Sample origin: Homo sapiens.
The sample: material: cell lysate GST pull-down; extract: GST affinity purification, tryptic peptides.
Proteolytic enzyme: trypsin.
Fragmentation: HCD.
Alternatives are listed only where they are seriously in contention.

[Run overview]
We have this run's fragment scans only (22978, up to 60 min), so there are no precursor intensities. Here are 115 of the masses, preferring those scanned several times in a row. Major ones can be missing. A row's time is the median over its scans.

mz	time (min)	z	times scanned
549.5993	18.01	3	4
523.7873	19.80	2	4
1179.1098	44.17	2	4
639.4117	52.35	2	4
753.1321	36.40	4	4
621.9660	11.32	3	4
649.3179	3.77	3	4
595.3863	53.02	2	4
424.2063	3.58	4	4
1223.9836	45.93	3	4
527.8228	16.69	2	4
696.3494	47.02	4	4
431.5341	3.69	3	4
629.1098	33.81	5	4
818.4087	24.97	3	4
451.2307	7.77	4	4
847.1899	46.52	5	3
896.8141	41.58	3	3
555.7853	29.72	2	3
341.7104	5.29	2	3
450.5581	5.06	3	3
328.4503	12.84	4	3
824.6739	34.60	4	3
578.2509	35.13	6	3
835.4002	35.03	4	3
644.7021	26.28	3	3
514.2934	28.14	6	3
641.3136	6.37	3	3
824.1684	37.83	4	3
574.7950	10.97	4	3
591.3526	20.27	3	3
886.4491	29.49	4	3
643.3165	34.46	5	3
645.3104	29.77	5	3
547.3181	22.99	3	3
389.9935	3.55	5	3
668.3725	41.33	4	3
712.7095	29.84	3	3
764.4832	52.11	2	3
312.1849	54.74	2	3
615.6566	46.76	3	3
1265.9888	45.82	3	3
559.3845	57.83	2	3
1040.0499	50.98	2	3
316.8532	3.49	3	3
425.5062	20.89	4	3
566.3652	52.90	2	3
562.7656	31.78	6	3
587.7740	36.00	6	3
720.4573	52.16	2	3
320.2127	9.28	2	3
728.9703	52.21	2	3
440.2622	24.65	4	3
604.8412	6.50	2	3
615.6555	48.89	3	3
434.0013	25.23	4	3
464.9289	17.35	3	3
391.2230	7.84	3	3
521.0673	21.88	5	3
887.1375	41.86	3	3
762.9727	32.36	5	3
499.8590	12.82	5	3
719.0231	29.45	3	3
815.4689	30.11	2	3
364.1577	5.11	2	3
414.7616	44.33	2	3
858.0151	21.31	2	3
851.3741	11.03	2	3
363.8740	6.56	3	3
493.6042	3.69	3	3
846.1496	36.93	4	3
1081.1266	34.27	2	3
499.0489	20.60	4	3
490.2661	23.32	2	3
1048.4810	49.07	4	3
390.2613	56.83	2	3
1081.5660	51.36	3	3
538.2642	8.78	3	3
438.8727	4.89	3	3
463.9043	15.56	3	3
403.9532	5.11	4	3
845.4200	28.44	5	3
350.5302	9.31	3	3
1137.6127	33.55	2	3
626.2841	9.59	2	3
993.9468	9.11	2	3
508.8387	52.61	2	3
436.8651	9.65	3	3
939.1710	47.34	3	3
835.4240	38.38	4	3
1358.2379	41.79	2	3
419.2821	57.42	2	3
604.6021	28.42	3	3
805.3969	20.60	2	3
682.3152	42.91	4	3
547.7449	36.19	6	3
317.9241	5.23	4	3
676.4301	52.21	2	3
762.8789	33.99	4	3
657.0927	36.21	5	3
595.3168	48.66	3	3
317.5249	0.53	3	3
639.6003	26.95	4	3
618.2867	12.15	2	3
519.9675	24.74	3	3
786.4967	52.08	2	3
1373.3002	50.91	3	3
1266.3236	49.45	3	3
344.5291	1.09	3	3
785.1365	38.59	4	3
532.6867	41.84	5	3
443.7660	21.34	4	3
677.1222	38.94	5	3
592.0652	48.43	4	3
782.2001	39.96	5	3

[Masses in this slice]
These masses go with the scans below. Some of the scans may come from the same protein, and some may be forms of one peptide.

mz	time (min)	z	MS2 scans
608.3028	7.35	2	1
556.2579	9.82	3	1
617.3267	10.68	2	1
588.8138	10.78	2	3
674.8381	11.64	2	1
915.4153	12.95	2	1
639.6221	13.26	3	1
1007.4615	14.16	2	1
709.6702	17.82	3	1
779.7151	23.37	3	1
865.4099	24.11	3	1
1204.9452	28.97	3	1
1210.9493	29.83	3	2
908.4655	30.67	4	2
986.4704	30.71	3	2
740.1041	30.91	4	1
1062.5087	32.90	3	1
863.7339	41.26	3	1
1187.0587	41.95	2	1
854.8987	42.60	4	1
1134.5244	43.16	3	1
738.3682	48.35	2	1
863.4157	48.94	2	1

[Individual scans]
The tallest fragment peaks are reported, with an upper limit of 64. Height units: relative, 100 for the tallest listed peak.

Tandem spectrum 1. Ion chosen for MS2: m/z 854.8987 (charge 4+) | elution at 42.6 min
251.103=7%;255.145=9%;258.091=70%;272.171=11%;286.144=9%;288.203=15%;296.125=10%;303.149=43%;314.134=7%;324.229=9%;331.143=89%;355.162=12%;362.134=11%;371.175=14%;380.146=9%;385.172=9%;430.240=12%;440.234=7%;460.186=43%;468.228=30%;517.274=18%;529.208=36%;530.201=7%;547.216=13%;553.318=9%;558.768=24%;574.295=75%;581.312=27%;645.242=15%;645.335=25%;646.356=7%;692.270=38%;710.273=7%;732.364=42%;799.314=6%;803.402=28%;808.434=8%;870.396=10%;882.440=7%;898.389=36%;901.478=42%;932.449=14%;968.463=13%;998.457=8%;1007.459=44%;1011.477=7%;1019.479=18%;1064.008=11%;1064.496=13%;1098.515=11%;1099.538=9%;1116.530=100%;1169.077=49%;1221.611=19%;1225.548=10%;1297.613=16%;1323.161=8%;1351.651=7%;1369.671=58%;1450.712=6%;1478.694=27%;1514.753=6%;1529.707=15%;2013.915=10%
Top hit: (carb)-MGVESYLPC(cam)PLLPSYHC(cam)PGVPSEASAGSGTPR - probable, 90%
Source protein: Prolyl hydroxylase EGLN2 (EGLN2, Q96KS0)
Peak annotations: {"SY internal": 251.103, "y2-NH3+": 255.145, "PC(cam) internal": 258.091, "y2+": 272.171, "PSE-H2O internal": 296.125, "a3+": 303.149, "PSE internal": 314.134, "PLL internal": 324.229, "b3+": 331.143, "ESY-H2O internal": 362.134, "LPC(cam) internal": 371.175, "ESY internal": 380.146, "PSEA internal": 385.172, "y4+": 430.240, "b4+": 460.186, "LPC(cam)P internal": 468.228, "y5+": 517.274, "b5-H2O+": 529.208, "b5+": 547.216, "y12++": 558.768, "y6+": 574.295, "PC(cam)PLL internal": 581.312, "PSYHC(cam) internal": 645.242, "y7+": 645.335, "b6-H2O+": 692.270, "y8+": 732.364, "y9+": 803.402, "y10+": 932.449, "y20-H2O++": 998.457, "y20++": 1007.459, "y11+": 1019.479, "y21++": 1064.008, "y12-H2O+": 1098.515, "y12+": 1116.530, "y23++": 1169.077, "y25++": 1297.613, "y15-H2O+": 1351.651, "y15+": 1369.671, "y16+": 1529.707, "y20+": 2013.915}

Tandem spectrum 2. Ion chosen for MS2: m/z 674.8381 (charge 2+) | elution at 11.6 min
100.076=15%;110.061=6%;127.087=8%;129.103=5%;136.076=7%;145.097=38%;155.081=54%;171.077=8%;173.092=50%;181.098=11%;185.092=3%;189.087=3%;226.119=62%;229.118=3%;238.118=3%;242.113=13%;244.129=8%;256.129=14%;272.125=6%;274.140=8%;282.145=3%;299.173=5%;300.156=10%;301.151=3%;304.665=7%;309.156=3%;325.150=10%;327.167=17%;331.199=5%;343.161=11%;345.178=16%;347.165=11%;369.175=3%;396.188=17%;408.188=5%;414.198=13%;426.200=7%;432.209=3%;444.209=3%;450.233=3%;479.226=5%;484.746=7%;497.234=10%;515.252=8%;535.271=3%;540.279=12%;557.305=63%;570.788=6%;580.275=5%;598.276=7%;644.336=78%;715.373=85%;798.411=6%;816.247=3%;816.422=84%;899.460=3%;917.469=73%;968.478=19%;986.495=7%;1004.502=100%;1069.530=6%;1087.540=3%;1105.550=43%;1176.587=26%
Top hit: ATATSTTASPLRDG - confident, 99%
Source protein: Prolyl hydroxylase EGLN2 (EGLN2, Q96KS0)
Peak annotations: {"a2+": 145.097, "b2-H2O+": 155.081, "TS-H2O internal": 171.077, "b2+": 173.092, "SP internal": 185.092, "TS internal": 189.087, "b3-H2O+": 226.119, "ASP-H2O internal": 238.118, "b3+": 244.129, "ASP internal": 256.129, "TAT internal": 274.140, "b4-H2O+": 327.167, "b4+": 345.178, "y3+": 347.165, "b5-H2O+": 414.198, "b5+": 432.209, "y9-H2O++": 450.233, "y5-NH3+": 540.279, "y5+": 557.305, "y6+": 644.336, "y7+": 715.373, "y8-H2O+": 798.411, "y8+": 816.422, "y9-H2O+": 899.460, "y9+": 917.469, "y10-H2O+": 986.495, "y10+": 1004.502, "y11-H2O+": 1087.540, "y11+": 1105.550, "y12+": 1176.587}

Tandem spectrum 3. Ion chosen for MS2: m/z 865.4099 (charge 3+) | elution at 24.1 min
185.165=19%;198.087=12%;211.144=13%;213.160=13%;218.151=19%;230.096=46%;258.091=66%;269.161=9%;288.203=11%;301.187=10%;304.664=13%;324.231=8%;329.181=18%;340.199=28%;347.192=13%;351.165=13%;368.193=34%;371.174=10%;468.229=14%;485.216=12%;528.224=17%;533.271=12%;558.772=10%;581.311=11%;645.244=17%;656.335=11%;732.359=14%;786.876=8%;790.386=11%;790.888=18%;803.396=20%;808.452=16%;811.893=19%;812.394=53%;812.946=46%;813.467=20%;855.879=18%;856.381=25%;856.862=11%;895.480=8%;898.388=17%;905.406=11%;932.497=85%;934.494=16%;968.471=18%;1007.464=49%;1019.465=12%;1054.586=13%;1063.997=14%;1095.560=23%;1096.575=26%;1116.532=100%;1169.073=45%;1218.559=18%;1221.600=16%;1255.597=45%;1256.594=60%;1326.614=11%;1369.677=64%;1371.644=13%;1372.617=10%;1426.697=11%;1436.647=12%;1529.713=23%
Relative to scan 1, the neutral mass is about 822.36 Da lighter. Recurring here: that scan's y11+, y12+, y12++, y15+, y16+, y20++, y21++ and y23++.
Top hit: PC(cam)PLLPSYHC(cam)PGVPSEASAGSGTPR - probable, 90%
Source protein: Prolyl hydroxylase EGLN2 (EGLN2, Q96KS0)
Peak annotations: {"a2+": 230.096, "b2+": 258.091, "PLL internal": 324.231, "C(cam)PL internal": 371.174, "b4+": 468.229, "PSYH internal": 485.216, "b9++": 533.271, "y12++": 558.772, "b5+": 581.311, "PSYHC(cam) internal": 645.244, "y8+": 732.359, "y9+": 803.396, "y20++": 1007.464, "y11+": 1019.465, "y21++": 1063.997, "y12+": 1116.532, "y23++": 1169.073, "y14-NH3+": 1255.597, "y14-NH3+ iso1": 1256.594, "y15+": 1369.677, "y16+": 1529.713}

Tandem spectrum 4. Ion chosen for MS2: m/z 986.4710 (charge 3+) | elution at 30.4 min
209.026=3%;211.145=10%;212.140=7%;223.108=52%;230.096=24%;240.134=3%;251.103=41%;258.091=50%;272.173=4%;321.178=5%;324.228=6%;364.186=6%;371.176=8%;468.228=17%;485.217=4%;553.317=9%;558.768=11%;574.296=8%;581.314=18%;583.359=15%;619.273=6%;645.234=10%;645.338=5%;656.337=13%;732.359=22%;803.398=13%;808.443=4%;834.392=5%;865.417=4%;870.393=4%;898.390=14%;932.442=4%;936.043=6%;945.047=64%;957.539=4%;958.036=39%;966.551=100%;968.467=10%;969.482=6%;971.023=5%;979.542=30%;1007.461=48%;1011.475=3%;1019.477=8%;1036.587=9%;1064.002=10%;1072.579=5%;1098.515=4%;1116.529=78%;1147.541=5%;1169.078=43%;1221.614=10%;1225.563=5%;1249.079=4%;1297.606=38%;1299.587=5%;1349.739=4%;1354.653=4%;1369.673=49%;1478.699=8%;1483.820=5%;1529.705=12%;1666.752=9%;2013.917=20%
Relative to scan 3, this peptide measures about 363.18 Da heavier. Shared peaks include scan 3's y11+, y12+, y12++, y15+, y16+, y20++, y21++ and y23++.
Top hit: SYLPC(cam)PLLPSYHC(cam)PGVPSEASAGSGTPR - confident, 99%
Source protein: Prolyl hydroxylase EGLN2 (EGLN2, Q96KS0)
Peak annotations: {"LP internal": 211.145, "a2+": 223.108, "PC(cam)-CO internal": 230.096, "b2+": 251.103, "PC(cam) internal": 258.091, "y2+": 272.173, "PLL internal": 324.228, "b3+": 364.186, "LPC(cam) internal": 371.176, "LPC(cam)P internal": 468.228, "PSYH internal": 485.217, "y12++": 558.768, "y6+": 574.296, "PC(cam)PLL internal": 581.314, "y7+": 645.338, "y8+": 732.359, "y9+": 803.398, "b14-H2O++": 834.392, "y10+": 932.442, "y20++": 1007.461, "y11+": 1019.477, "y21++": 1064.002, "y12-H2O+": 1098.515, "y12+": 1116.529, "y23++": 1169.078, "y24++": 1249.079, "y25++": 1297.606, "y15+": 1369.673, "y16+": 1529.705, "y17+": 1666.752, "y20+": 2013.917}

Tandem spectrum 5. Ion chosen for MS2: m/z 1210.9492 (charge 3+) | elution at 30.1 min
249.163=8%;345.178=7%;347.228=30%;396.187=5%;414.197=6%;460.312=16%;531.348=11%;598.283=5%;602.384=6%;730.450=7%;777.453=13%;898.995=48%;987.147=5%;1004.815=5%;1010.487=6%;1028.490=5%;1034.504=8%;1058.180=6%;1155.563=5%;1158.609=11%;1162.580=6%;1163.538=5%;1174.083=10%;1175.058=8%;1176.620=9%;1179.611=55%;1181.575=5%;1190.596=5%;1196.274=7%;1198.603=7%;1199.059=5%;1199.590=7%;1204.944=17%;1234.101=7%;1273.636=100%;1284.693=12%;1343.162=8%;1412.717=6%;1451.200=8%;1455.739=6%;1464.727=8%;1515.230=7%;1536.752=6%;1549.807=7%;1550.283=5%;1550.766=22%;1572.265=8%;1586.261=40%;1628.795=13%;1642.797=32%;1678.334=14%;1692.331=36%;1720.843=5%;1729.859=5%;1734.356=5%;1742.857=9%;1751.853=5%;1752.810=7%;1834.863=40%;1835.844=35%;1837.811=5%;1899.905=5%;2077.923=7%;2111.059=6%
Top hit: ATATSTTASPLRDGFGGQDGGELRPLQSEGAAALVTK - probable, 90%
Source protein: Prolyl hydroxylase EGLN2 (EGLN2, Q96KS0)
Peak annotations: {"b4+": 345.178, "y3+": 347.228, "b5-H2O+": 414.197, "y4+": 460.312, "y5+": 531.348, "y6+": 602.384, "y8+": 730.450, "y15++": 777.453, "y18++": 898.995, "b12+": 1158.609, "b24++": 1174.083, "y24++": 1179.611, "precursor-H2O+++": 1204.944, "b13+": 1273.636, "y13+": 1284.693, "b27++": 1343.162, "b29++": 1451.200, "b31++": 1515.230, "y31++": 1549.807, "b32++": 1550.766, "b33++": 1586.261, "b34++": 1642.797, "b35++": 1692.331, "y35-H2O++": 1720.843, "y35++": 1729.859, "b36-NH3++": 1734.356, "b36++": 1742.857, "b19+": 1834.863, "b22+": 2077.923}

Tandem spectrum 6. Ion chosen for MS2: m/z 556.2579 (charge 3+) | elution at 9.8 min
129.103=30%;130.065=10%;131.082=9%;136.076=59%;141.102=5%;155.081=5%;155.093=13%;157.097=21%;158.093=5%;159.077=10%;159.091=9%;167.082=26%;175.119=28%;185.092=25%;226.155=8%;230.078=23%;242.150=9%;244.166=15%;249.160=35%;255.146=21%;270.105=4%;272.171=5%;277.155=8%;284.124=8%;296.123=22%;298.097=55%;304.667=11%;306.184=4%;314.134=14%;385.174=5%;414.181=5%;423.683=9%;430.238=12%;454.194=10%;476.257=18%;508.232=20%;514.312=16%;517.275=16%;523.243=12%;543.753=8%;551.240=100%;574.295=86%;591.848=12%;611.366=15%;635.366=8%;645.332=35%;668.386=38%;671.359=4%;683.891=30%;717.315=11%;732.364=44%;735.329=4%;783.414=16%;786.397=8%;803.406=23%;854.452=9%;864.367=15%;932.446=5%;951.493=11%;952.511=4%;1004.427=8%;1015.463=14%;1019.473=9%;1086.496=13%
Compared with scan 3, the neutral mass is about 927.46 Da lighter. The peaks in common include scan 3's y8+, y9+ and y11+.
Top hit: HC(cam)PGVPSEASAGSGTPR - confident, 99%
Source protein: Prolyl hydroxylase EGLN2 (EGLN2, Q96KS0)
Peak annotations: {"GV-CO internal": 129.103, "AS-CO internal": 131.082, "PG internal": 155.081, "GV internal": 157.097, "y1-NH3+": 158.093, "AS internal": 159.077, "PS-H2O internal": 167.082, "y1+": 175.119, "PS internal": 185.092, "y2-NH3+": 255.146, "a2+": 270.105, "y2+": 272.171, "PSE-H2O internal": 296.123, "b2+": 298.097, "PSE internal": 314.134, "PSEA internal": 385.174, "C(cam)PGV internal": 414.181, "b8-H2O++": 423.683, "y4+": 430.238, "y5+": 517.275, "a5+": 523.243, "b5+": 551.240, "y6+": 574.295, "y7+": 645.332, "b7-H2O+": 717.315, "y8+": 732.364, "b7+": 735.329, "y9+": 803.406, "b8+": 864.367, "y10+": 932.446, "b10-H2O+": 1004.427, "y11+": 1019.473}

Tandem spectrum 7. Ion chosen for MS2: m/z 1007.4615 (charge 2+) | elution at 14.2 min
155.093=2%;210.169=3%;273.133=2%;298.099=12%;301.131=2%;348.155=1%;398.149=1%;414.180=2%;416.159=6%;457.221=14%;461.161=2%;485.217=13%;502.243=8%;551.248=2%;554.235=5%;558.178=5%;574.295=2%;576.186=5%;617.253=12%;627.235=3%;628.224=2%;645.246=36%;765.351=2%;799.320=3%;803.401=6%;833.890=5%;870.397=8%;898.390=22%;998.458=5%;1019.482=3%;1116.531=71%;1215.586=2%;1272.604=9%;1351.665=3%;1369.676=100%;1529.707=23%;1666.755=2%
Compared with scan 6, this peptide measures about 347.16 Da heavier. Recurring here: scan 6's y6+, y9+ and y11+. Moved by the same mass: that scan's b2+ to 645.246 (b5+ here), b5+ to 898.390 (b8+ here).
Top hit: PSYHC(cam)PGVPSEASAGSGTPR - probable, 90%
Source protein: Prolyl hydroxylase EGLN2 (EGLN2, Q96KS0)
Peak annotations: {"YH-CO internal": 273.133, "HC(cam) internal": 298.099, "YH internal": 301.131, "b3+": 348.155, "C(cam)PGV internal": 414.180, "a4+": 457.221, "YHC(cam) internal": 461.161, "b4+": 485.217, "y6+": 574.295, "a5+": 617.253, "b5-H2O+": 627.235, "b5+": 645.246, "y16++": 765.351, "b7+": 799.320, "y9+": 803.401, "y17++": 833.890, "a8+": 870.397, "b8+": 898.390, "precursor-H2O++": 998.458, "y11+": 1019.482, "y12+": 1116.531, "y13+": 1215.586, "y14+": 1272.604, "y15-H2O+": 1351.665, "y15+": 1369.676, "y16+": 1529.707, "y17+": 1666.755}

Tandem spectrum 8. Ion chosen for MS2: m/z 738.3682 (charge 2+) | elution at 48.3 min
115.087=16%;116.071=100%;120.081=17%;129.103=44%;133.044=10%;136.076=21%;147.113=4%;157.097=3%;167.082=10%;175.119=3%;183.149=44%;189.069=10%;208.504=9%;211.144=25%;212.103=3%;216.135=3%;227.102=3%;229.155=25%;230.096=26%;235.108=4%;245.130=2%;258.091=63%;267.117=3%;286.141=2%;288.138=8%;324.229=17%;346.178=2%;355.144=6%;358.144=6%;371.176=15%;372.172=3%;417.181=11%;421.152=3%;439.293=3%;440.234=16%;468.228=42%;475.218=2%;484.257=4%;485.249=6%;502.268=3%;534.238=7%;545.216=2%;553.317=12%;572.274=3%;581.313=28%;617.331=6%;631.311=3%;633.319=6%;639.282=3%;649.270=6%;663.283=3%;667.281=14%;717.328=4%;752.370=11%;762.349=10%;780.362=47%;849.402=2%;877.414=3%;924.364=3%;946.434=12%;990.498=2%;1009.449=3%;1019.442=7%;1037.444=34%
Top hit: MGVESYLPC(cam)PLLP - confident, 99%
Source protein: Prolyl hydroxylase EGLN2 (EGLN2, Q96KS0)
Peak annotations: {"y1+": 116.071, "imm(C(cam))": 133.044, "imm(Y)": 136.076, "b2+": 189.069, "y2-H2O+": 211.144, "y2+": 229.155, "GVE internal": 286.141, "b3+": 288.138, "y3-H2O+": 324.229, "PC(cam)P internal": 355.144, "LPC(cam) internal": 371.176, "b4+": 417.181, "y4+": 439.293, "LPC(cam)P internal": 468.228, "C(cam)PLL internal": 484.257, "YLPC(cam) internal": 534.238, "PC(cam)PLL internal": 581.313, "a6+": 639.282, "b6-H2O+": 649.270, "b6+": 667.281, "a7+": 752.370, "b7-H2O+": 762.349, "b7+": 780.362, "b8+": 877.414, "a9+": 1009.449, "b9-H2O+": 1019.442, "b9+": 1037.444}

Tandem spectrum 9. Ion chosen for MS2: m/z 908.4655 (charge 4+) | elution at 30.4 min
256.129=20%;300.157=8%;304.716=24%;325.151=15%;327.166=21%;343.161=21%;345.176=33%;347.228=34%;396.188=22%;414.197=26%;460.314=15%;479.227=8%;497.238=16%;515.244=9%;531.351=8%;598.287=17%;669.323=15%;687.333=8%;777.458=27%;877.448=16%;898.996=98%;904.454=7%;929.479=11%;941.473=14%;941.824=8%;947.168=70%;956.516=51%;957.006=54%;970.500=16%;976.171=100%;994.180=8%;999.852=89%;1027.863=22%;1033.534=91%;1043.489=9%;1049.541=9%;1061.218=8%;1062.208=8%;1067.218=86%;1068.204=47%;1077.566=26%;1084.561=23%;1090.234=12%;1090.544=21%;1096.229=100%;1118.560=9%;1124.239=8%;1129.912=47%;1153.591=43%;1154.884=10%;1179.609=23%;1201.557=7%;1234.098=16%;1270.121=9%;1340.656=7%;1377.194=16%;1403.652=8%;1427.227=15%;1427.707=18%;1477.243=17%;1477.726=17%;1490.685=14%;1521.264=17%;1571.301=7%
Same neutral mass as scan 5, at another charge and at about the same time. Recurring here: that scan's b4+, y3+, y4+, y5+, y15++, y18++ and y24++.
Top hit: ATATSTTASPLRDGFGGQDGGELRPLQSEGAAALVTK - probable, 90%
Source protein: Prolyl hydroxylase EGLN2 (EGLN2, Q96KS0)
Peak annotations: {"ASP internal": 256.129, "GEL internal": 300.157, "b4-H2O+": 327.166, "b4+": 345.176, "y3+": 347.228, "b5-H2O+": 414.197, "y4+": 460.314, "b6-H2O+": 515.244, "y5+": 531.351, "b8-H2O+": 687.333, "y15++": 777.458, "y18++": 898.996, "y28+++": 947.168, "y19++": 956.516, "y29+++": 976.171, "y30+++": 999.852, "y31+++": 1033.534, "y32+++": 1067.218, "y22++": 1077.566, "y33+++": 1096.229, "y34+++": 1129.912, "y35+++": 1153.591, "y24++": 1179.609, "b26-H2O++": 1270.121, "b15+": 1477.726}

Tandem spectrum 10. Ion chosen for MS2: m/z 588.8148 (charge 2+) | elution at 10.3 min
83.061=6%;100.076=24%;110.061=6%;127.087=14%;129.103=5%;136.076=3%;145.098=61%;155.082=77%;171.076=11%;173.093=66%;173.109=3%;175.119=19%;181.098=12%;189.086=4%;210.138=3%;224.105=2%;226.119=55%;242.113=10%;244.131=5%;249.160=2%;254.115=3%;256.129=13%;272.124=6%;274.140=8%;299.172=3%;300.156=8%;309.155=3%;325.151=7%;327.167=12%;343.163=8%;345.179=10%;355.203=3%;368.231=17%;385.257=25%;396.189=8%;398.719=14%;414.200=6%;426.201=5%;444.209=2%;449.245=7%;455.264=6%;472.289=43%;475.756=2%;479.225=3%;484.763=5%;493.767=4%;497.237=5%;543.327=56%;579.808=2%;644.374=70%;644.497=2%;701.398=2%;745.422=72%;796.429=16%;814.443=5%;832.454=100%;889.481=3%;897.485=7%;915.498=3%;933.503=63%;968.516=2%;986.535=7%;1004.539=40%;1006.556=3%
Relative to scan 2, the neutral mass is about 172.05 Da lighter. The peaks in common include scan 2's b2+, b3+ and b4+. Moved by the same mass: scan 2's y3+ to 175.119 (y1+ here), y5+ to 385.257 (y3+ here), y6+ to 472.289 (y4+ here), y7+ to 543.327 (y5+ here), y8+ to 644.374 (y6+ here).
Top hit: ATATSTTASPLR - confident, 99%
Source protein: Prolyl hydroxylase EGLN2 (EGLN2, Q96KS0)
Peak annotations: {"a2+": 145.098, "b2-H2O+": 155.082, "TS-H2O internal": 171.076, "b2+": 173.093, "y1+": 175.119, "TS internal": 189.086, "b3-H2O+": 226.119, "b3+": 244.131, "ASP internal": 256.129, "TAT internal": 274.140, "b4-H2O+": 327.167, "b4+": 345.179, "y3-NH3+": 368.231, "y3+": 385.257, "b5-H2O+": 414.200, "y4-NH3+": 455.264, "y4+": 472.289, "y10-H2O++": 493.767, "y5+": 543.327, "precursor-H2O++": 579.808, "y6+": 644.374, "y7+": 745.422, "y8-H2O+": 814.443, "y8+": 832.454, "y9-H2O+": 915.498, "y9+": 933.503, "y10-H2O+": 986.535, "y10+": 1004.539}

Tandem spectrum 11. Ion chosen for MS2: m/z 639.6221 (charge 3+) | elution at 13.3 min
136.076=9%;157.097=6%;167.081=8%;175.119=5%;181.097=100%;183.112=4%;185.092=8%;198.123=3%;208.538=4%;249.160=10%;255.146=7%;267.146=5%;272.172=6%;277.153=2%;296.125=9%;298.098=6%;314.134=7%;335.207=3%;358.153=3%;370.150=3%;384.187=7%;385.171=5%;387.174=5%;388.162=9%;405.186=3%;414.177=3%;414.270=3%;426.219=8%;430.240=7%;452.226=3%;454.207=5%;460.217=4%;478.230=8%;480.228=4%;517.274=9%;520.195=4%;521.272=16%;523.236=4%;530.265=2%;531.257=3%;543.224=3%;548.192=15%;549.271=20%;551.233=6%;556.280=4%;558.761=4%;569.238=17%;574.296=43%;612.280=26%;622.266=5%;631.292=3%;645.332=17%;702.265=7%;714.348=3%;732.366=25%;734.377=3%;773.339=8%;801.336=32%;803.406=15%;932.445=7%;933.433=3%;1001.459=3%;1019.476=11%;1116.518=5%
Relative to scan 7, this peptide measures about 97.06 Da lighter. Shared peaks include that scan's y6+, y9+, y11+ and y12+. Moved by the same mass: that scan's b4+ to 388.162 (b3+ here), b5+ to 548.192 (b4+ here), b7+ to 702.265 (b6+ here), b8+ to 801.336 (b7+ here).
Top hit: SYHC(cam)PGVPSEASAGSGTPR - confident, 99%
Source protein: Prolyl hydroxylase EGLN2 (EGLN2, Q96KS0)
Peak annotations: {"imm(Y)": 136.076, "GV internal": 157.097, "PS-H2O internal": 167.081, "y1+": 175.119, "PS internal": 185.092, "y2-NH3+": 255.146, "y2+": 272.172, "PSE-H2O internal": 296.125, "HC(cam) internal": 298.098, "PSE internal": 314.134, "b3-H2O+": 370.150, "PSEA internal": 385.171, "b3+": 388.162, "y4+": 430.240, "y5+": 517.274, "a4+": 520.195, "b4+": 548.192, "y6-H2O+": 556.280, "y6+": 574.296, "y7+": 645.332, "b6+": 702.265, "y8-H2O+": 714.348, "y8+": 732.366, "a7+": 773.339, "b7+": 801.336, "y9+": 803.406, "y10+": 932.445, "y11-H2O+": 1001.459, "y11+": 1019.476, "y12+": 1116.518}

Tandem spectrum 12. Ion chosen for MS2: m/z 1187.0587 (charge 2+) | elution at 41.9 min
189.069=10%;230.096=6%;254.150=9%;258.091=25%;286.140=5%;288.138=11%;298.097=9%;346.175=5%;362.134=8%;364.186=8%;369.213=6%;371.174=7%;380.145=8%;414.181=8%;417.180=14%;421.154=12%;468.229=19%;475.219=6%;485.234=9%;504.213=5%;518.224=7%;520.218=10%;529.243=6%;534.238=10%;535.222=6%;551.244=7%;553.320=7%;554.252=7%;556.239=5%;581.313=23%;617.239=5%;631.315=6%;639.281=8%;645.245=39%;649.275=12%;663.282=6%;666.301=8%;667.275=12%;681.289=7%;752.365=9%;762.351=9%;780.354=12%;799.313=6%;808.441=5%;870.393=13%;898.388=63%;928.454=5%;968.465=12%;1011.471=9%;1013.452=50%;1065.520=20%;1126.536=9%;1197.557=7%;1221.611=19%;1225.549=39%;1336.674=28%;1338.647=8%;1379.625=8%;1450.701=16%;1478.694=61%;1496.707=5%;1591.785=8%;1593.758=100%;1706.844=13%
Against scan 8, this peptide measures about 897.38 Da heavier. Shared peaks include that scan's b2+, b3+, b4+, b6+ and b7+. Shifted by that mass: that scan's y1+ to 1013.452 (y9+ here), y2+ to 1126.536 (y10+ here), y4+ to 1336.674 (y12+ here).
Top hit: MGVESYLPC(cam)PLLPSYHC(cam)PGVP - confident, 99%
Source protein: Prolyl hydroxylase EGLN2 (EGLN2, Q96KS0)
Peak annotations: {"b2+": 189.069, "PC(cam)-CO internal": 230.096, "y3-H2O+": 254.150, "PC(cam) internal": 258.091, "GVE internal": 286.140, "b3+": 288.138, "HC(cam) internal": 298.097, "SYL-H2O internal": 346.175, "ESY-H2O internal": 362.134, "SYL internal": 364.186, "y4+": 369.213, "LPC(cam) internal": 371.174, "ESY internal": 380.145, "C(cam)PGV internal": 414.181, "b4+": 417.180, "LPC(cam)P internal": 468.229, "b5+": 504.213, "y5+": 529.243, "YLPC(cam) internal": 534.238, "PC(cam)PLL internal": 581.313, "a6+": 639.281, "PSYHC(cam) internal": 645.245, "y6+": 666.301, "b6+": 667.275, "a7+": 752.365, "b7-H2O+": 762.351, "b7+": 780.354, "y8-H2O+": 898.388, "y9+": 1013.452, "y10+": 1126.536, "y11-H2O+": 1221.611, "y12+": 1336.674, "y13-H2O+": 1478.694, "y13+": 1496.707, "y14+": 1593.758, "y15+": 1706.844}

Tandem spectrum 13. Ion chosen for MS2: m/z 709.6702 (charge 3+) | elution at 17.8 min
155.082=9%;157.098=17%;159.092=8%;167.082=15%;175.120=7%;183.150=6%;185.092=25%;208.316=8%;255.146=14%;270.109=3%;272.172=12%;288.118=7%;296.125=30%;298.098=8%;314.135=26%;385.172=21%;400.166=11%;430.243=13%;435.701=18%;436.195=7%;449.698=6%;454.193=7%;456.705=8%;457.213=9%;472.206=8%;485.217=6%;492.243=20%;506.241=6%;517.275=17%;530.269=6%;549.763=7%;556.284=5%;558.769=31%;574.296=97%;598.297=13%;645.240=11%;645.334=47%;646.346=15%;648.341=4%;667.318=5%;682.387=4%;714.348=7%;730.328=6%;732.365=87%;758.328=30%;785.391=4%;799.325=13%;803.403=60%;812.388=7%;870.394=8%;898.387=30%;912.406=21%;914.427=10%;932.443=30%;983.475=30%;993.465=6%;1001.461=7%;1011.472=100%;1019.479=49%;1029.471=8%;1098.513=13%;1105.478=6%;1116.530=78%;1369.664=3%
Against scan 7, this peptide measures about 113.08 Da heavier. Recurring here: that scan's y6+, y9+, y11+, y12+ and y15+. Moved by the same mass: that scan's b4+ to 598.297 (b5+ here), b5+ to 758.328 (b6+ here), b7+ to 912.406 (b8+ here), b8+ to 1011.472 (b9+ here).
Top hit: LPSYHC(cam)PGVPSEASAGSGTPR - confident, 99%
Source protein: Prolyl hydroxylase EGLN2 (EGLN2, Q96KS0)
Peak annotations: {"PG internal": 155.082, "GV internal": 157.098, "PS-H2O internal": 167.082, "y1+": 175.120, "a2+": 183.150, "PS internal": 185.092, "y2-NH3+": 255.146, "SEA-H2O internal": 270.109, "y2+": 272.172, "SEA internal": 288.118, "PSE-H2O internal": 296.125, "HC(cam) internal": 298.098, "PSE internal": 314.135, "PSEA internal": 385.172, "y4+": 430.243, "b8++": 456.705, "PSEAS internal": 472.206, "PSYH internal": 485.217, "b9++": 506.241, "y5+": 517.275, "y12-H2O++": 549.763, "y6-H2O+": 556.284, "y12++": 558.769, "y6+": 574.296, "b5+": 598.297, "y7+": 645.334, "y8-H2O+": 714.348, "y8+": 732.365, "b6+": 758.328, "y9-H2O+": 785.391, "y9+": 803.403, "b8+": 912.406, "y10-H2O+": 914.427, "y10+": 932.443, "a9+": 983.475, "b9-H2O+": 993.465, "y11-H2O+": 1001.461, "b9+": 1011.472, "y11+": 1019.479, "y12-H2O+": 1098.513, "y12+": 1116.530, "y15+": 1369.664}

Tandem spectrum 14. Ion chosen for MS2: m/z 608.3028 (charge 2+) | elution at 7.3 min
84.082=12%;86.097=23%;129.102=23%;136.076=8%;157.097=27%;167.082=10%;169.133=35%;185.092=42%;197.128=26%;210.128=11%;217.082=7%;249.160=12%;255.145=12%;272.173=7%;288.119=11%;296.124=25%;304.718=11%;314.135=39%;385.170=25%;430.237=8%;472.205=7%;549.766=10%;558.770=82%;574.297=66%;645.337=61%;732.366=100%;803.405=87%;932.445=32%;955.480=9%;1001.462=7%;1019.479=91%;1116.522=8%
Against scan 6, this peptide measures about 451.16 Da lighter. Recurring here: scan 6's y2+, y4+, y6+, y7+, y8+, y9+, y10+ and y11+.
Top hit: VPSEASAGSGTPR - confident, 99%
Source protein: Prolyl hydroxylase EGLN2 (EGLN2, Q96KS0)
Peak annotations: {"PS-CO internal": 157.097, "PS-H2O internal": 167.082, "a2+": 169.133, "PS internal": 185.092, "b2+": 197.128, "SE internal": 217.082, "y2-NH3+": 255.145, "y2+": 272.173, "SEA internal": 288.119, "PSE-H2O internal": 296.124, "PSE internal": 314.135, "PSEA internal": 385.170, "y4+": 430.237, "PSEAS internal": 472.205, "y12-H2O++": 549.766, "y12++": 558.770, "y6+": 574.297, "y7+": 645.337, "y8+": 732.366, "y9+": 803.405, "y10+": 932.445, "y11-H2O+": 1001.462, "y11+": 1019.479, "y12+": 1116.522}

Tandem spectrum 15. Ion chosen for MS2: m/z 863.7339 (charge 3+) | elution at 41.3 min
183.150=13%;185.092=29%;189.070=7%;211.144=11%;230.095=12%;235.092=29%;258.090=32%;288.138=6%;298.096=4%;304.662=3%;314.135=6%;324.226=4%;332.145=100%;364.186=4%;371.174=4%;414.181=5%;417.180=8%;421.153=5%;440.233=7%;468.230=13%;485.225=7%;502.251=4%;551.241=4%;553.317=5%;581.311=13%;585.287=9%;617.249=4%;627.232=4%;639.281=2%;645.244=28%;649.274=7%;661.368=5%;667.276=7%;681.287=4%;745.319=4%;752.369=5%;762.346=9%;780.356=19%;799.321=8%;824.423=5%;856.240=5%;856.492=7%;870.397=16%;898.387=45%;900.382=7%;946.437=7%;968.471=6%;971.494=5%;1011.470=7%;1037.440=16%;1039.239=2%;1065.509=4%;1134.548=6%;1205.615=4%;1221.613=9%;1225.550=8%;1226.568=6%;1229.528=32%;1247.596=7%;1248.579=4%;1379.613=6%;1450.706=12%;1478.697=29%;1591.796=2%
Against scan 12, this peptide measures about 216.08 Da heavier. The peaks in common include that scan's b2+, b3+, b4+, b6+ and b7+. Moved by the same mass: scan 12's y4+ to 585.287 (y6+ here), y5+ to 745.319 (y7+ here), y9+ to 1229.528 (y11+ here).
Top hit: MGVESYLPC(cam)PLLPSYHC(cam)PGVPSE - confident, 99%
Source protein: Prolyl hydroxylase EGLN2 (EGLN2, Q96KS0)
Peak annotations: {"b2+": 189.070, "y2+": 235.092, "b3+": 288.138, "y3-H2O+": 314.135, "PLL internal": 324.226, "y3+": 332.145, "SYL internal": 364.186, "LPC(cam) internal": 371.174, "C(cam)PGV internal": 414.181, "b4+": 417.180, "LPC(cam)P internal": 468.230, "PC(cam)PLL internal": 581.311, "y6+": 585.287, "a6+": 639.281, "PSYHC(cam) internal": 645.244, "b6+": 667.276, "y7+": 745.319, "a7+": 752.369, "b7-H2O+": 762.346, "b7+": 780.356, "b9+": 1037.440, "y11+": 1229.528}

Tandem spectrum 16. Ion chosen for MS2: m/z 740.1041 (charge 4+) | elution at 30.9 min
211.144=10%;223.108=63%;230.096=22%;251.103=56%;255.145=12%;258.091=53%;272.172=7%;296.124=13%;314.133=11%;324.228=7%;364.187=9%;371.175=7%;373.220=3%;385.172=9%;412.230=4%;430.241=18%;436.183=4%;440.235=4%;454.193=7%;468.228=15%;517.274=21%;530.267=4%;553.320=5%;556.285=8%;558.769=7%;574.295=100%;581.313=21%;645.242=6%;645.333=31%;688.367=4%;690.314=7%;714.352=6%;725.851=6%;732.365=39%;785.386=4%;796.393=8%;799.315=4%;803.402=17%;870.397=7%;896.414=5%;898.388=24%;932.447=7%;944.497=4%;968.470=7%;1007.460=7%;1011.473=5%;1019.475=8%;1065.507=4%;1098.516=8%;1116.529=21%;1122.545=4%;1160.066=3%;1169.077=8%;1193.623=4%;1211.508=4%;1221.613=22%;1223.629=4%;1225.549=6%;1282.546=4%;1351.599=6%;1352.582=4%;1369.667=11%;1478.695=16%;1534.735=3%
The same neutral mass as scan 4, in a different charge state and at about the same time. The peaks in common include scan 4's y9+, y10+, y11+, y12+, y12++, y15+, y20++ and y23++.
Top hit: SYLPC(cam)PLLPSYHC(cam)PGVPSEASAGSGTPR - confident, 99%
Source protein: Prolyl hydroxylase EGLN2 (EGLN2, Q96KS0)
Peak annotations: {"LP internal": 211.144, "a2+": 223.108, "PC(cam)-CO internal": 230.096, "b2+": 251.103, "y2-NH3+": 255.145, "PC(cam) internal": 258.091, "y2+": 272.172, "PSE-H2O internal": 296.124, "PSE internal": 314.133, "PLL internal": 324.228, "b3+": 364.187, "LPC(cam) internal": 371.175, "y3+": 373.220, "PSEA internal": 385.172, "y4-H2O+": 412.230, "y4+": 430.241, "LPC(cam)P internal": 468.228, "y5+": 517.274, "y6-H2O+": 556.285, "y12++": 558.769, "y6+": 574.295, "PC(cam)PLL internal": 581.313, "PSYHC(cam) internal": 645.242, "y7+": 645.333, "y8-H2O+": 714.352, "y8+": 732.365, "y9-H2O+": 785.386, "y9+": 803.402, "y10+": 932.447, "b8+": 944.497, "y20++": 1007.460, "y11+": 1019.475, "y12-H2O+": 1098.516, "y12+": 1116.529, "y23-H2O++": 1160.066, "y23++": 1169.077, "y15+": 1369.667}

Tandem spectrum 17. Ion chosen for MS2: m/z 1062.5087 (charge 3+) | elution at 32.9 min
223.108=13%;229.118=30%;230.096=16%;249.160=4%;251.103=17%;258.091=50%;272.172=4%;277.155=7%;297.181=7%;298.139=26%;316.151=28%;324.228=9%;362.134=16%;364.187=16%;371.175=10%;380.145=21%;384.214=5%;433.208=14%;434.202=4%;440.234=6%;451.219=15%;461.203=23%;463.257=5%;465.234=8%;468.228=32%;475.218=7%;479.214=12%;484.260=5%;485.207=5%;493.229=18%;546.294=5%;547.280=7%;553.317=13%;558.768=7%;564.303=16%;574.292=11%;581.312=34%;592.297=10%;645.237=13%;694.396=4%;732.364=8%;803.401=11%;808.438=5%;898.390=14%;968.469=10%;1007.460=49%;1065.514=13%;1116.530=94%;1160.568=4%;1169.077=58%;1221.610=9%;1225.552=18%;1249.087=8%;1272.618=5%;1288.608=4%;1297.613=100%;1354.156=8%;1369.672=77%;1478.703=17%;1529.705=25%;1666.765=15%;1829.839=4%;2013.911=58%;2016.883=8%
Against scan 4, the neutral mass is about 228.11 Da heavier. Shared peaks include scan 4's y15+, y16+, y17+, y20+, y20++, y23++, y24++ and y25++. Shifted by that mass: scan 4's b2+ to 479.214 (b4+ here), b3+ to 592.297 (b5+ here).
Top hit: VESYLPC(cam)PLLPSYHC(cam)PGVPSEASAGSGTPR - confident, 99%
Source protein: Prolyl hydroxylase EGLN2 (EGLN2, Q96KS0)
Peak annotations: {"SY-CO internal": 223.108, "b2+": 229.118, "PC(cam)-CO internal": 230.096, "YL-CO internal": 249.160, "SY internal": 251.103, "PC(cam) internal": 258.091, "y2+": 272.172, "YL internal": 277.155, "b3-H2O+": 298.139, "b3+": 316.151, "PLL internal": 324.228, "ESY-H2O internal": 362.134, "SYL internal": 364.187, "LPC(cam) internal": 371.175, "ESY internal": 380.145, "a4+": 451.219, "b4-H2O+": 461.203, "LPC(cam)P internal": 468.228, "b4+": 479.214, "C(cam)PLL internal": 484.260, "ESYL internal": 493.229, "y12++": 558.768, "a5+": 564.303, "y6+": 574.292, "PC(cam)PLL internal": 581.312, "b5+": 592.297, "y8+": 732.364, "y9+": 803.401, "y20++": 1007.460, "y12+": 1116.530, "y23++": 1169.077, "y24++": 1249.087, "y14+": 1272.618, "y25-H2O++": 1288.608, "y25++": 1297.613, "y26++": 1354.156, "y15+": 1369.672, "y16+": 1529.705, "y17+": 1666.765, "y18+": 1829.839, "y20+": 2013.911}

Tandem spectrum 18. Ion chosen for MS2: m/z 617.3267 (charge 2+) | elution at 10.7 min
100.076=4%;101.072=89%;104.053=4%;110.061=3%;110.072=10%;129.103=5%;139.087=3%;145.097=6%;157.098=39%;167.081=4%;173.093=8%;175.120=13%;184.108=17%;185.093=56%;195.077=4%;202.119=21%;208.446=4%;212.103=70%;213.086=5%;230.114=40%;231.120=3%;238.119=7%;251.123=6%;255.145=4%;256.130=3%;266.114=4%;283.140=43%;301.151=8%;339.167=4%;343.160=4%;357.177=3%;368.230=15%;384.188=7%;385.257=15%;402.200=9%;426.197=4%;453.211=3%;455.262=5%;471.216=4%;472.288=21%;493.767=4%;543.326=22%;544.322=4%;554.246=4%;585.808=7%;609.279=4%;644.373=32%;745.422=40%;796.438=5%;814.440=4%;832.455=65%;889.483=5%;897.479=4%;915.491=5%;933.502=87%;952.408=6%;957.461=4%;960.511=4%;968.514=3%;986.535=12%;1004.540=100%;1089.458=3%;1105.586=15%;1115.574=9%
Relative to scan 10, the neutral mass is about 57.02 Da heavier. The peaks in common include scan 10's y3+, y4+, y5+, y6+, y7+, y8+, y9+ and y10+. Shifted by that mass: that scan's b2+ to 230.114, b3+ to 301.151, b4+ to 402.200.
Top hit: (cam)-ATATSTTASPLR - probable, 85%
Source protein: Prolyl hydroxylase EGLN2 (EGLN2, Q96KS0)
Peak annotations: {"a1+": 101.072, "TA-CO internal": 145.097, "SP-CO internal": 157.098, "SP-H2O internal": 167.081, "TA internal": 173.093, "y1+": 175.120, "SP internal": 185.093, "a2+": 202.119, "b2-H2O+": 212.103, "b2+": 230.114, "ASP-H2O internal": 238.119, "ASP internal": 256.130, "b3-H2O+": 283.140, "b3+": 301.151, "TASP internal": 357.177, "y3-NH3+": 368.230, "b4-H2O+": 384.188, "y3+": 385.257, "b4+": 402.200, "y4-NH3+": 455.262, "b5-H2O+": 471.216, "y4+": 472.288, "y10-H2O++": 493.767, "y5+": 543.326, "y6+": 644.373, "y7+": 745.422, "y8-H2O+": 814.440, "y8+": 832.455, "y9-H2O+": 915.491, "y9+": 933.502, "y10-H2O+": 986.535, "y10+": 1004.540, "y11+": 1105.586}

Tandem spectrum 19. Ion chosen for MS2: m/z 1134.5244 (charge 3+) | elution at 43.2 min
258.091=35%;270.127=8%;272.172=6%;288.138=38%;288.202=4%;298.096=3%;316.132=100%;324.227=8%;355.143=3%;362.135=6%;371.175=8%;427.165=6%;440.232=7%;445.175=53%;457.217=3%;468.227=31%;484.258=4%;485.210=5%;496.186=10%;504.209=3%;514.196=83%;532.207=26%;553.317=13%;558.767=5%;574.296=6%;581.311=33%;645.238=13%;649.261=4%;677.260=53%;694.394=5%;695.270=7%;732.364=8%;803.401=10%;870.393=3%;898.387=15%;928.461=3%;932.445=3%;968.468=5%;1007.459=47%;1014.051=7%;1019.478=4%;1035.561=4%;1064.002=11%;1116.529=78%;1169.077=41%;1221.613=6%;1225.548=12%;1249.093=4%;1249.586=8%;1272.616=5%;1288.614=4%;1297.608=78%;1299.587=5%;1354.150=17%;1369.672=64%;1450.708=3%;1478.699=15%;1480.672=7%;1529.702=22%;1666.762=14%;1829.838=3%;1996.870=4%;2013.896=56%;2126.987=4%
Relative to scan 1, this peptide measures about 15.01 Da lighter. Shared peaks include scan 1's y12++, y15+, y16+, y20+, y20++, y21++, y23++ and y25++. Moved by the same mass: scan 1's b3+ to 316.132, b4+ to 445.175, b5+ to 532.207.
Top hit: (fo)-MGVESYLPC(cam)PLLPSYHC(cam)PGVPSEASAGSGTPR - probable, 85%
Source protein: Prolyl hydroxylase EGLN2 (EGLN2, Q96KS0)
Peak annotations: {"PC(cam) internal": 258.091, "y2+": 272.172, "a3+": 288.138, "HC(cam) internal": 298.096, "b3+": 316.132, "PLL internal": 324.227, "PC(cam)P internal": 355.143, "LPC(cam) internal": 371.175, "b4-H2O+": 427.165, "b4+": 445.175, "LPC(cam)P internal": 468.227, "C(cam)PLL internal": 484.258, "a5+": 504.209, "b5-H2O+": 514.196, "b5+": 532.207, "y12++": 558.767, "y6+": 574.296, "PC(cam)PLL internal": 581.311, "b6-H2O+": 677.260, "b6+": 695.270, "y8+": 732.364, "y9+": 803.401, "y10+": 932.445, "y20++": 1007.459, "y11+": 1019.478, "y21++": 1064.002, "y12+": 1116.529, "y23++": 1169.077, "y24++": 1249.093, "y24++ iso1": 1249.586, "y14+": 1272.616, "y25-H2O++": 1288.614, "y25++": 1297.608, "y26++": 1354.150, "y15+": 1369.672, "y16+": 1529.702, "y17+": 1666.762, "y18+": 1829.838, "y20-NH3+": 1996.870, "y20+": 2013.896, "y21+": 2126.987}

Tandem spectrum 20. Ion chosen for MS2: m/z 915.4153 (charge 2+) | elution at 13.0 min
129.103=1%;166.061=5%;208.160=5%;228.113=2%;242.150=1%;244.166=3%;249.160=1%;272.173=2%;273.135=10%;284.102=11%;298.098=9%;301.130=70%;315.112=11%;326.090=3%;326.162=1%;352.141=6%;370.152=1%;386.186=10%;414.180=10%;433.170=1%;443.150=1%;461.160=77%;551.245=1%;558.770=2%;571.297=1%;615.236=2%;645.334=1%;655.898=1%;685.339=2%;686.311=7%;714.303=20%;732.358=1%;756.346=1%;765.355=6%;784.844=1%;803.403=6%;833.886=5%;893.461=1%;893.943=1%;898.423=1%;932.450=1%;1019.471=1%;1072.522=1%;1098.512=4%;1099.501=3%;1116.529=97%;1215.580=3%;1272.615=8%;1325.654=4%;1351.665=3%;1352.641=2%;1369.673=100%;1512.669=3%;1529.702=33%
Against scan 11, the neutral mass is about 87.03 Da lighter. Shared peaks include scan 11's y2+, y7+, y8+, y9+, y10+, y11+ and y12+. Shifted by that mass: scan 11's b3+ to 301.130 (b2+ here), b4+ to 461.160 (b3+ here), b6+ to 615.236 (b5+ here), b7+ to 714.303 (b6+ here).
Top hit: YHC(cam)PGVPSEASAGSGTPR - confident, 99%
Source protein: Prolyl hydroxylase EGLN2 (EGLN2, Q96KS0)
Peak annotations: {"y2+": 272.173, "a2+": 273.135, "HC(cam) internal": 298.098, "b2+": 301.130, "C(cam)PG internal": 315.112, "C(cam)PGV internal": 414.180, "a3+": 433.170, "b3-H2O+": 443.150, "b3+": 461.160, "y12++": 558.770, "b5+": 615.236, "y7+": 645.334, "y15++": 685.339, "a6+": 686.311, "b6+": 714.303, "y8+": 732.358, "y16-H2O++": 756.346, "y16++": 765.355, "y9+": 803.403, "y17++": 833.886, "y10+": 932.450, "y11+": 1019.471, "y12-H2O+": 1098.512, "y12-NH3+": 1099.501, "y12+": 1116.529, "y13+": 1215.580, "y14+": 1272.615, "y15-H2O+": 1351.665, "y15-NH3+": 1352.641, "y15+": 1369.673, "y16-NH3+": 1512.669, "y16+": 1529.702}

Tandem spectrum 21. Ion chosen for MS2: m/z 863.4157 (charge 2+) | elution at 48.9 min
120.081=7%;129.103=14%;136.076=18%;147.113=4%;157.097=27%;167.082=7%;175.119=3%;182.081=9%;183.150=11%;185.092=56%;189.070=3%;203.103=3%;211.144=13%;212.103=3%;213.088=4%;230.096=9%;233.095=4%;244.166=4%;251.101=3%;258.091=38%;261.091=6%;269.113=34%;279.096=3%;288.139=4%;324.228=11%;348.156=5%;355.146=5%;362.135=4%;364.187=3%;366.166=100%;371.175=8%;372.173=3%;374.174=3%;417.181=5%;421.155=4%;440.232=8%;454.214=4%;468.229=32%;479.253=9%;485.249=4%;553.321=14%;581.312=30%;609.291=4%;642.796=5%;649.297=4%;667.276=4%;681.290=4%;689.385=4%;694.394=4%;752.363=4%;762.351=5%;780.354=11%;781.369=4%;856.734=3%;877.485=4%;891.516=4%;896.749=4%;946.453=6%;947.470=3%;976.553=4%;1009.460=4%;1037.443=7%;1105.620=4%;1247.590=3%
Against scan 8, the neutral mass is about 250.10 Da heavier. The peaks in common include scan 8's b2+, b3+, b4+, b6+, b7+ and b9+. Shifted by that mass: scan 8's y1+ to 366.166 (y3+ here), y2+ to 479.253 (y4+ here), y4+ to 689.385 (y6+ here).
Top hit: MGVESYLPC(cam)PLLPSY - confident, 99%
Source protein: Prolyl hydroxylase EGLN2 (EGLN2, Q96KS0)
Peak annotations: {"imm(Y)": 136.076, "y1+": 182.081, "b2+": 189.070, "y2-H2O+": 251.101, "y2+": 269.113, "b3+": 288.139, "PLL internal": 324.228, "y3-H2O+": 348.156, "PC(cam)P internal": 355.146, "SYL internal": 364.187, "y3+": 366.166, "LPC(cam) internal": 371.175, "b4+": 417.181, "LPC(cam)P internal": 468.229, "y4+": 479.253, "PC(cam)PLL internal": 581.312, "b6+": 667.276, "y6+": 689.385, "a7+": 752.363, "b7-H2O+": 762.351, "b7+": 780.354, "b9+": 1037.443, "b11+": 1247.590}

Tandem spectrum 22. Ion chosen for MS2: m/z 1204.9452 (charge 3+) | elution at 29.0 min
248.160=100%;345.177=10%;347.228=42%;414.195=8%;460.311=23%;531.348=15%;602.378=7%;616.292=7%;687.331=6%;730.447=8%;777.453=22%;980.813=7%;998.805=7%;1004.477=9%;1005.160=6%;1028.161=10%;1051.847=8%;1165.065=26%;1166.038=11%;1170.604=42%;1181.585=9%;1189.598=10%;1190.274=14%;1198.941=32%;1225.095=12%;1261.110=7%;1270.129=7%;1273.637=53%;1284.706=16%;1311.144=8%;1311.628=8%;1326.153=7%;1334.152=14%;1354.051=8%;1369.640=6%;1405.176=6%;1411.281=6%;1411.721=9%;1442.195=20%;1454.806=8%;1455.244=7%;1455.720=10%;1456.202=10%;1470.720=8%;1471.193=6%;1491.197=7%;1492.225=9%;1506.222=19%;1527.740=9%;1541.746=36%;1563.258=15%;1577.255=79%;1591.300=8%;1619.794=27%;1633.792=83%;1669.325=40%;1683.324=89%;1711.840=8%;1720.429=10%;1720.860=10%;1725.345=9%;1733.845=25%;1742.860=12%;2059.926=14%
Top hit: ATATSTTASPLRDGFGGQD(-h2o)GGELRPLQSEGAAALVTK - unlikely, 25%; ATATSTTASPLRDGFGGQDGGE(-h2o)LRPLQSEGAAALVTK - unlikely, 10%
The fragments leave the site open.
Source protein: Prolyl hydroxylase EGLN2 (EGLN2, Q96KS0), if the peptide is right
Peak annotations, taking the likeliest candidate: {"y2+": 248.160, "b4+": 345.177, "y3+": 347.228, "b5-H2O+": 414.195, "y4+": 460.311, "y5+": 531.348, "y6+": 602.378, "b7-H2O+": 616.292, "b8-H2O+": 687.331, "y8+": 730.447, "y15++": 777.453, "b24++": 1165.065, "y24++": 1170.604, "precursor-H2O+++": 1198.941, "b26-H2O++": 1261.110, "b26++": 1270.129, "b13+": 1273.637, "y13+": 1284.706, "b27++": 1334.152, "b29++": 1442.195, "b30++": 1470.720, "b31++": 1506.222, "b32++": 1541.746, "b33++": 1577.255, "y32++": 1591.300, "b34++": 1633.792, "b35++": 1683.324, "y35-H2O++": 1711.840, "y35++": 1720.860, "b36-NH3++": 1725.345, "b36++": 1733.845, "b22+": 2059.926}

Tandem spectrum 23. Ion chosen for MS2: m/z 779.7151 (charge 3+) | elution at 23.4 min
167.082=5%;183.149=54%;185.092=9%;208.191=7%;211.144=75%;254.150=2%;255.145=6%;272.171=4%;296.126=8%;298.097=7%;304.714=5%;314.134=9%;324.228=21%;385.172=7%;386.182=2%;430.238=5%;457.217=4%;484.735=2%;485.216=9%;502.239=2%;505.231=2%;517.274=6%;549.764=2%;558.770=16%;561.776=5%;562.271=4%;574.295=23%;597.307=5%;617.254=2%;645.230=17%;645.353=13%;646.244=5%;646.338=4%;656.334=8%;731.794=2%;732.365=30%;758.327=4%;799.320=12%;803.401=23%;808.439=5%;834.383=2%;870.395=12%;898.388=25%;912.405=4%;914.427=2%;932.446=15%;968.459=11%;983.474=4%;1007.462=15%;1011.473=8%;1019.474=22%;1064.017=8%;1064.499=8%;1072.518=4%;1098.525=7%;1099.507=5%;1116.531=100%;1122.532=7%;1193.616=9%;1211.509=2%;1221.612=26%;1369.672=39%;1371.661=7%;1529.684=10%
Against scan 13, this peptide measures about 210.13 Da heavier. The peaks in common include that scan's y6+, y8+, y9+, y10+, y11+, y12+, y12++ and y15+. Shifted by that mass, divided by the ion's charge: that scan's b5+ to 808.439 (b7+ here), b6+ to 968.459 (b8+ here), b8+ to 1122.532 (b10+ here), b8++ to 561.776 (b10++ here), b9+ to 1221.612 (b11+ here).
Top hit: PLLPSYHC(cam)PGVPSEASAGSGTPR - confident, 99%
Source protein: Prolyl hydroxylase EGLN2 (EGLN2, Q96KS0)
Peak annotations: {"PS-H2O internal": 167.082, "a2+": 183.149, "PS internal": 185.092, "b2+": 211.144, "PGV internal": 254.150, "y2-NH3+": 255.145, "y2+": 272.171, "PSE-H2O internal": 296.126, "HC(cam) internal": 298.097, "PSE internal": 314.134, "b3+": 324.228, "PSEA internal": 385.172, "y4+": 430.238, "b8++": 484.735, "PSYH internal": 485.216, "y5+": 517.274, "y12-H2O++": 549.764, "y12++": 558.770, "b10++": 561.776, "y6+": 574.295, "y8+": 732.365, "y9+": 803.401, "b7+": 808.439, "y10-H2O+": 914.427, "y10+": 932.446, "b8+": 968.459, "y20++": 1007.462, "y11+": 1019.474, "y12-H2O+": 1098.525, "y12-NH3+": 1099.507, "y12+": 1116.531, "b10+": 1122.532, "a11+": 1193.616, "b11+": 1221.612, "y15+": 1369.672, "y16+": 1529.684}

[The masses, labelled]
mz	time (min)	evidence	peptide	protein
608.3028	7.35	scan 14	VPSEASAGSGTPR	EGLN2
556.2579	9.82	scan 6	HC(cam)PGVPSEASAGSGTPR	EGLN2
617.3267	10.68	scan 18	(cam)-ATATSTTASPLR	EGLN2
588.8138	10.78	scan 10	ATATSTTASPLR	EGLN2
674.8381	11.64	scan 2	ATATSTTASPLRDG	EGLN2
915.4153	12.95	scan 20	YHC(cam)PGVPSEASAGSGTPR	EGLN2
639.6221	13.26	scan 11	SYHC(cam)PGVPSEASAGSGTPR	EGLN2
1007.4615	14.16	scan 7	PSYHC(cam)PGVPSEASAGSGTPR	EGLN2
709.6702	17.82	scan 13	LPSYHC(cam)PGVPSEASAGSGTPR	EGLN2
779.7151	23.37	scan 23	PLLPSYHC(cam)PGVPSEASAGSGTPR	EGLN2
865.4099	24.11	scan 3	PC(cam)PLLPSYHC(cam)PGVPSEASAGSGTPR	EGLN2
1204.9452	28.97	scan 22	ATATSTTASPLRDGFGGQD(-h2o)GGELRPLQSEGAAALVTK (only a guess)	EGLN2, if the peptide is right
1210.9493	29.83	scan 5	ATATSTTASPLRDGFGGQDGGELRPLQSEGAAALVTK	EGLN2
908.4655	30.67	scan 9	ATATSTTASPLRDGFGGQDGGELRPLQSEGAAALVTK	EGLN2
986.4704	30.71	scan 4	SYLPC(cam)PLLPSYHC(cam)PGVPSEASAGSGTPR	EGLN2
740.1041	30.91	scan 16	SYLPC(cam)PLLPSYHC(cam)PGVPSEASAGSGTPR	EGLN2
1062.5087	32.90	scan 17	VESYLPC(cam)PLLPSYHC(cam)PGVPSEASAGSGTPR	EGLN2
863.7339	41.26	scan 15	MGVESYLPC(cam)PLLPSYHC(cam)PGVPSE	EGLN2
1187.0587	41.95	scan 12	MGVESYLPC(cam)PLLPSYHC(cam)PGVP	EGLN2
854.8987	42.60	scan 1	(carb)-MGVESYLPC(cam)PLLPSYHC(cam)PGVPSEASAGSGTPR	EGLN2
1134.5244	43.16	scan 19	(fo)-MGVESYLPC(cam)PLLPSYHC(cam)PGVPSEASAGSGTPR	EGLN2
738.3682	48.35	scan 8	MGVESYLPC(cam)PLLP	EGLN2
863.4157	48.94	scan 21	MGVESYLPC(cam)PLLPSY	EGLN2

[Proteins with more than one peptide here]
- Scans 1, 2, 3, 4, 5, 6, 7, 8, 9, 10, 11, 12, 13, 14, 15, 16, 17, 18, 19, 20, 21 and 23: 18 peptides of Prolyl hydroxylase EGLN2 (EGLN2, Q96KS0). These scans cover residues 34-102 of its 407 residues. Scan 22 may belong here too.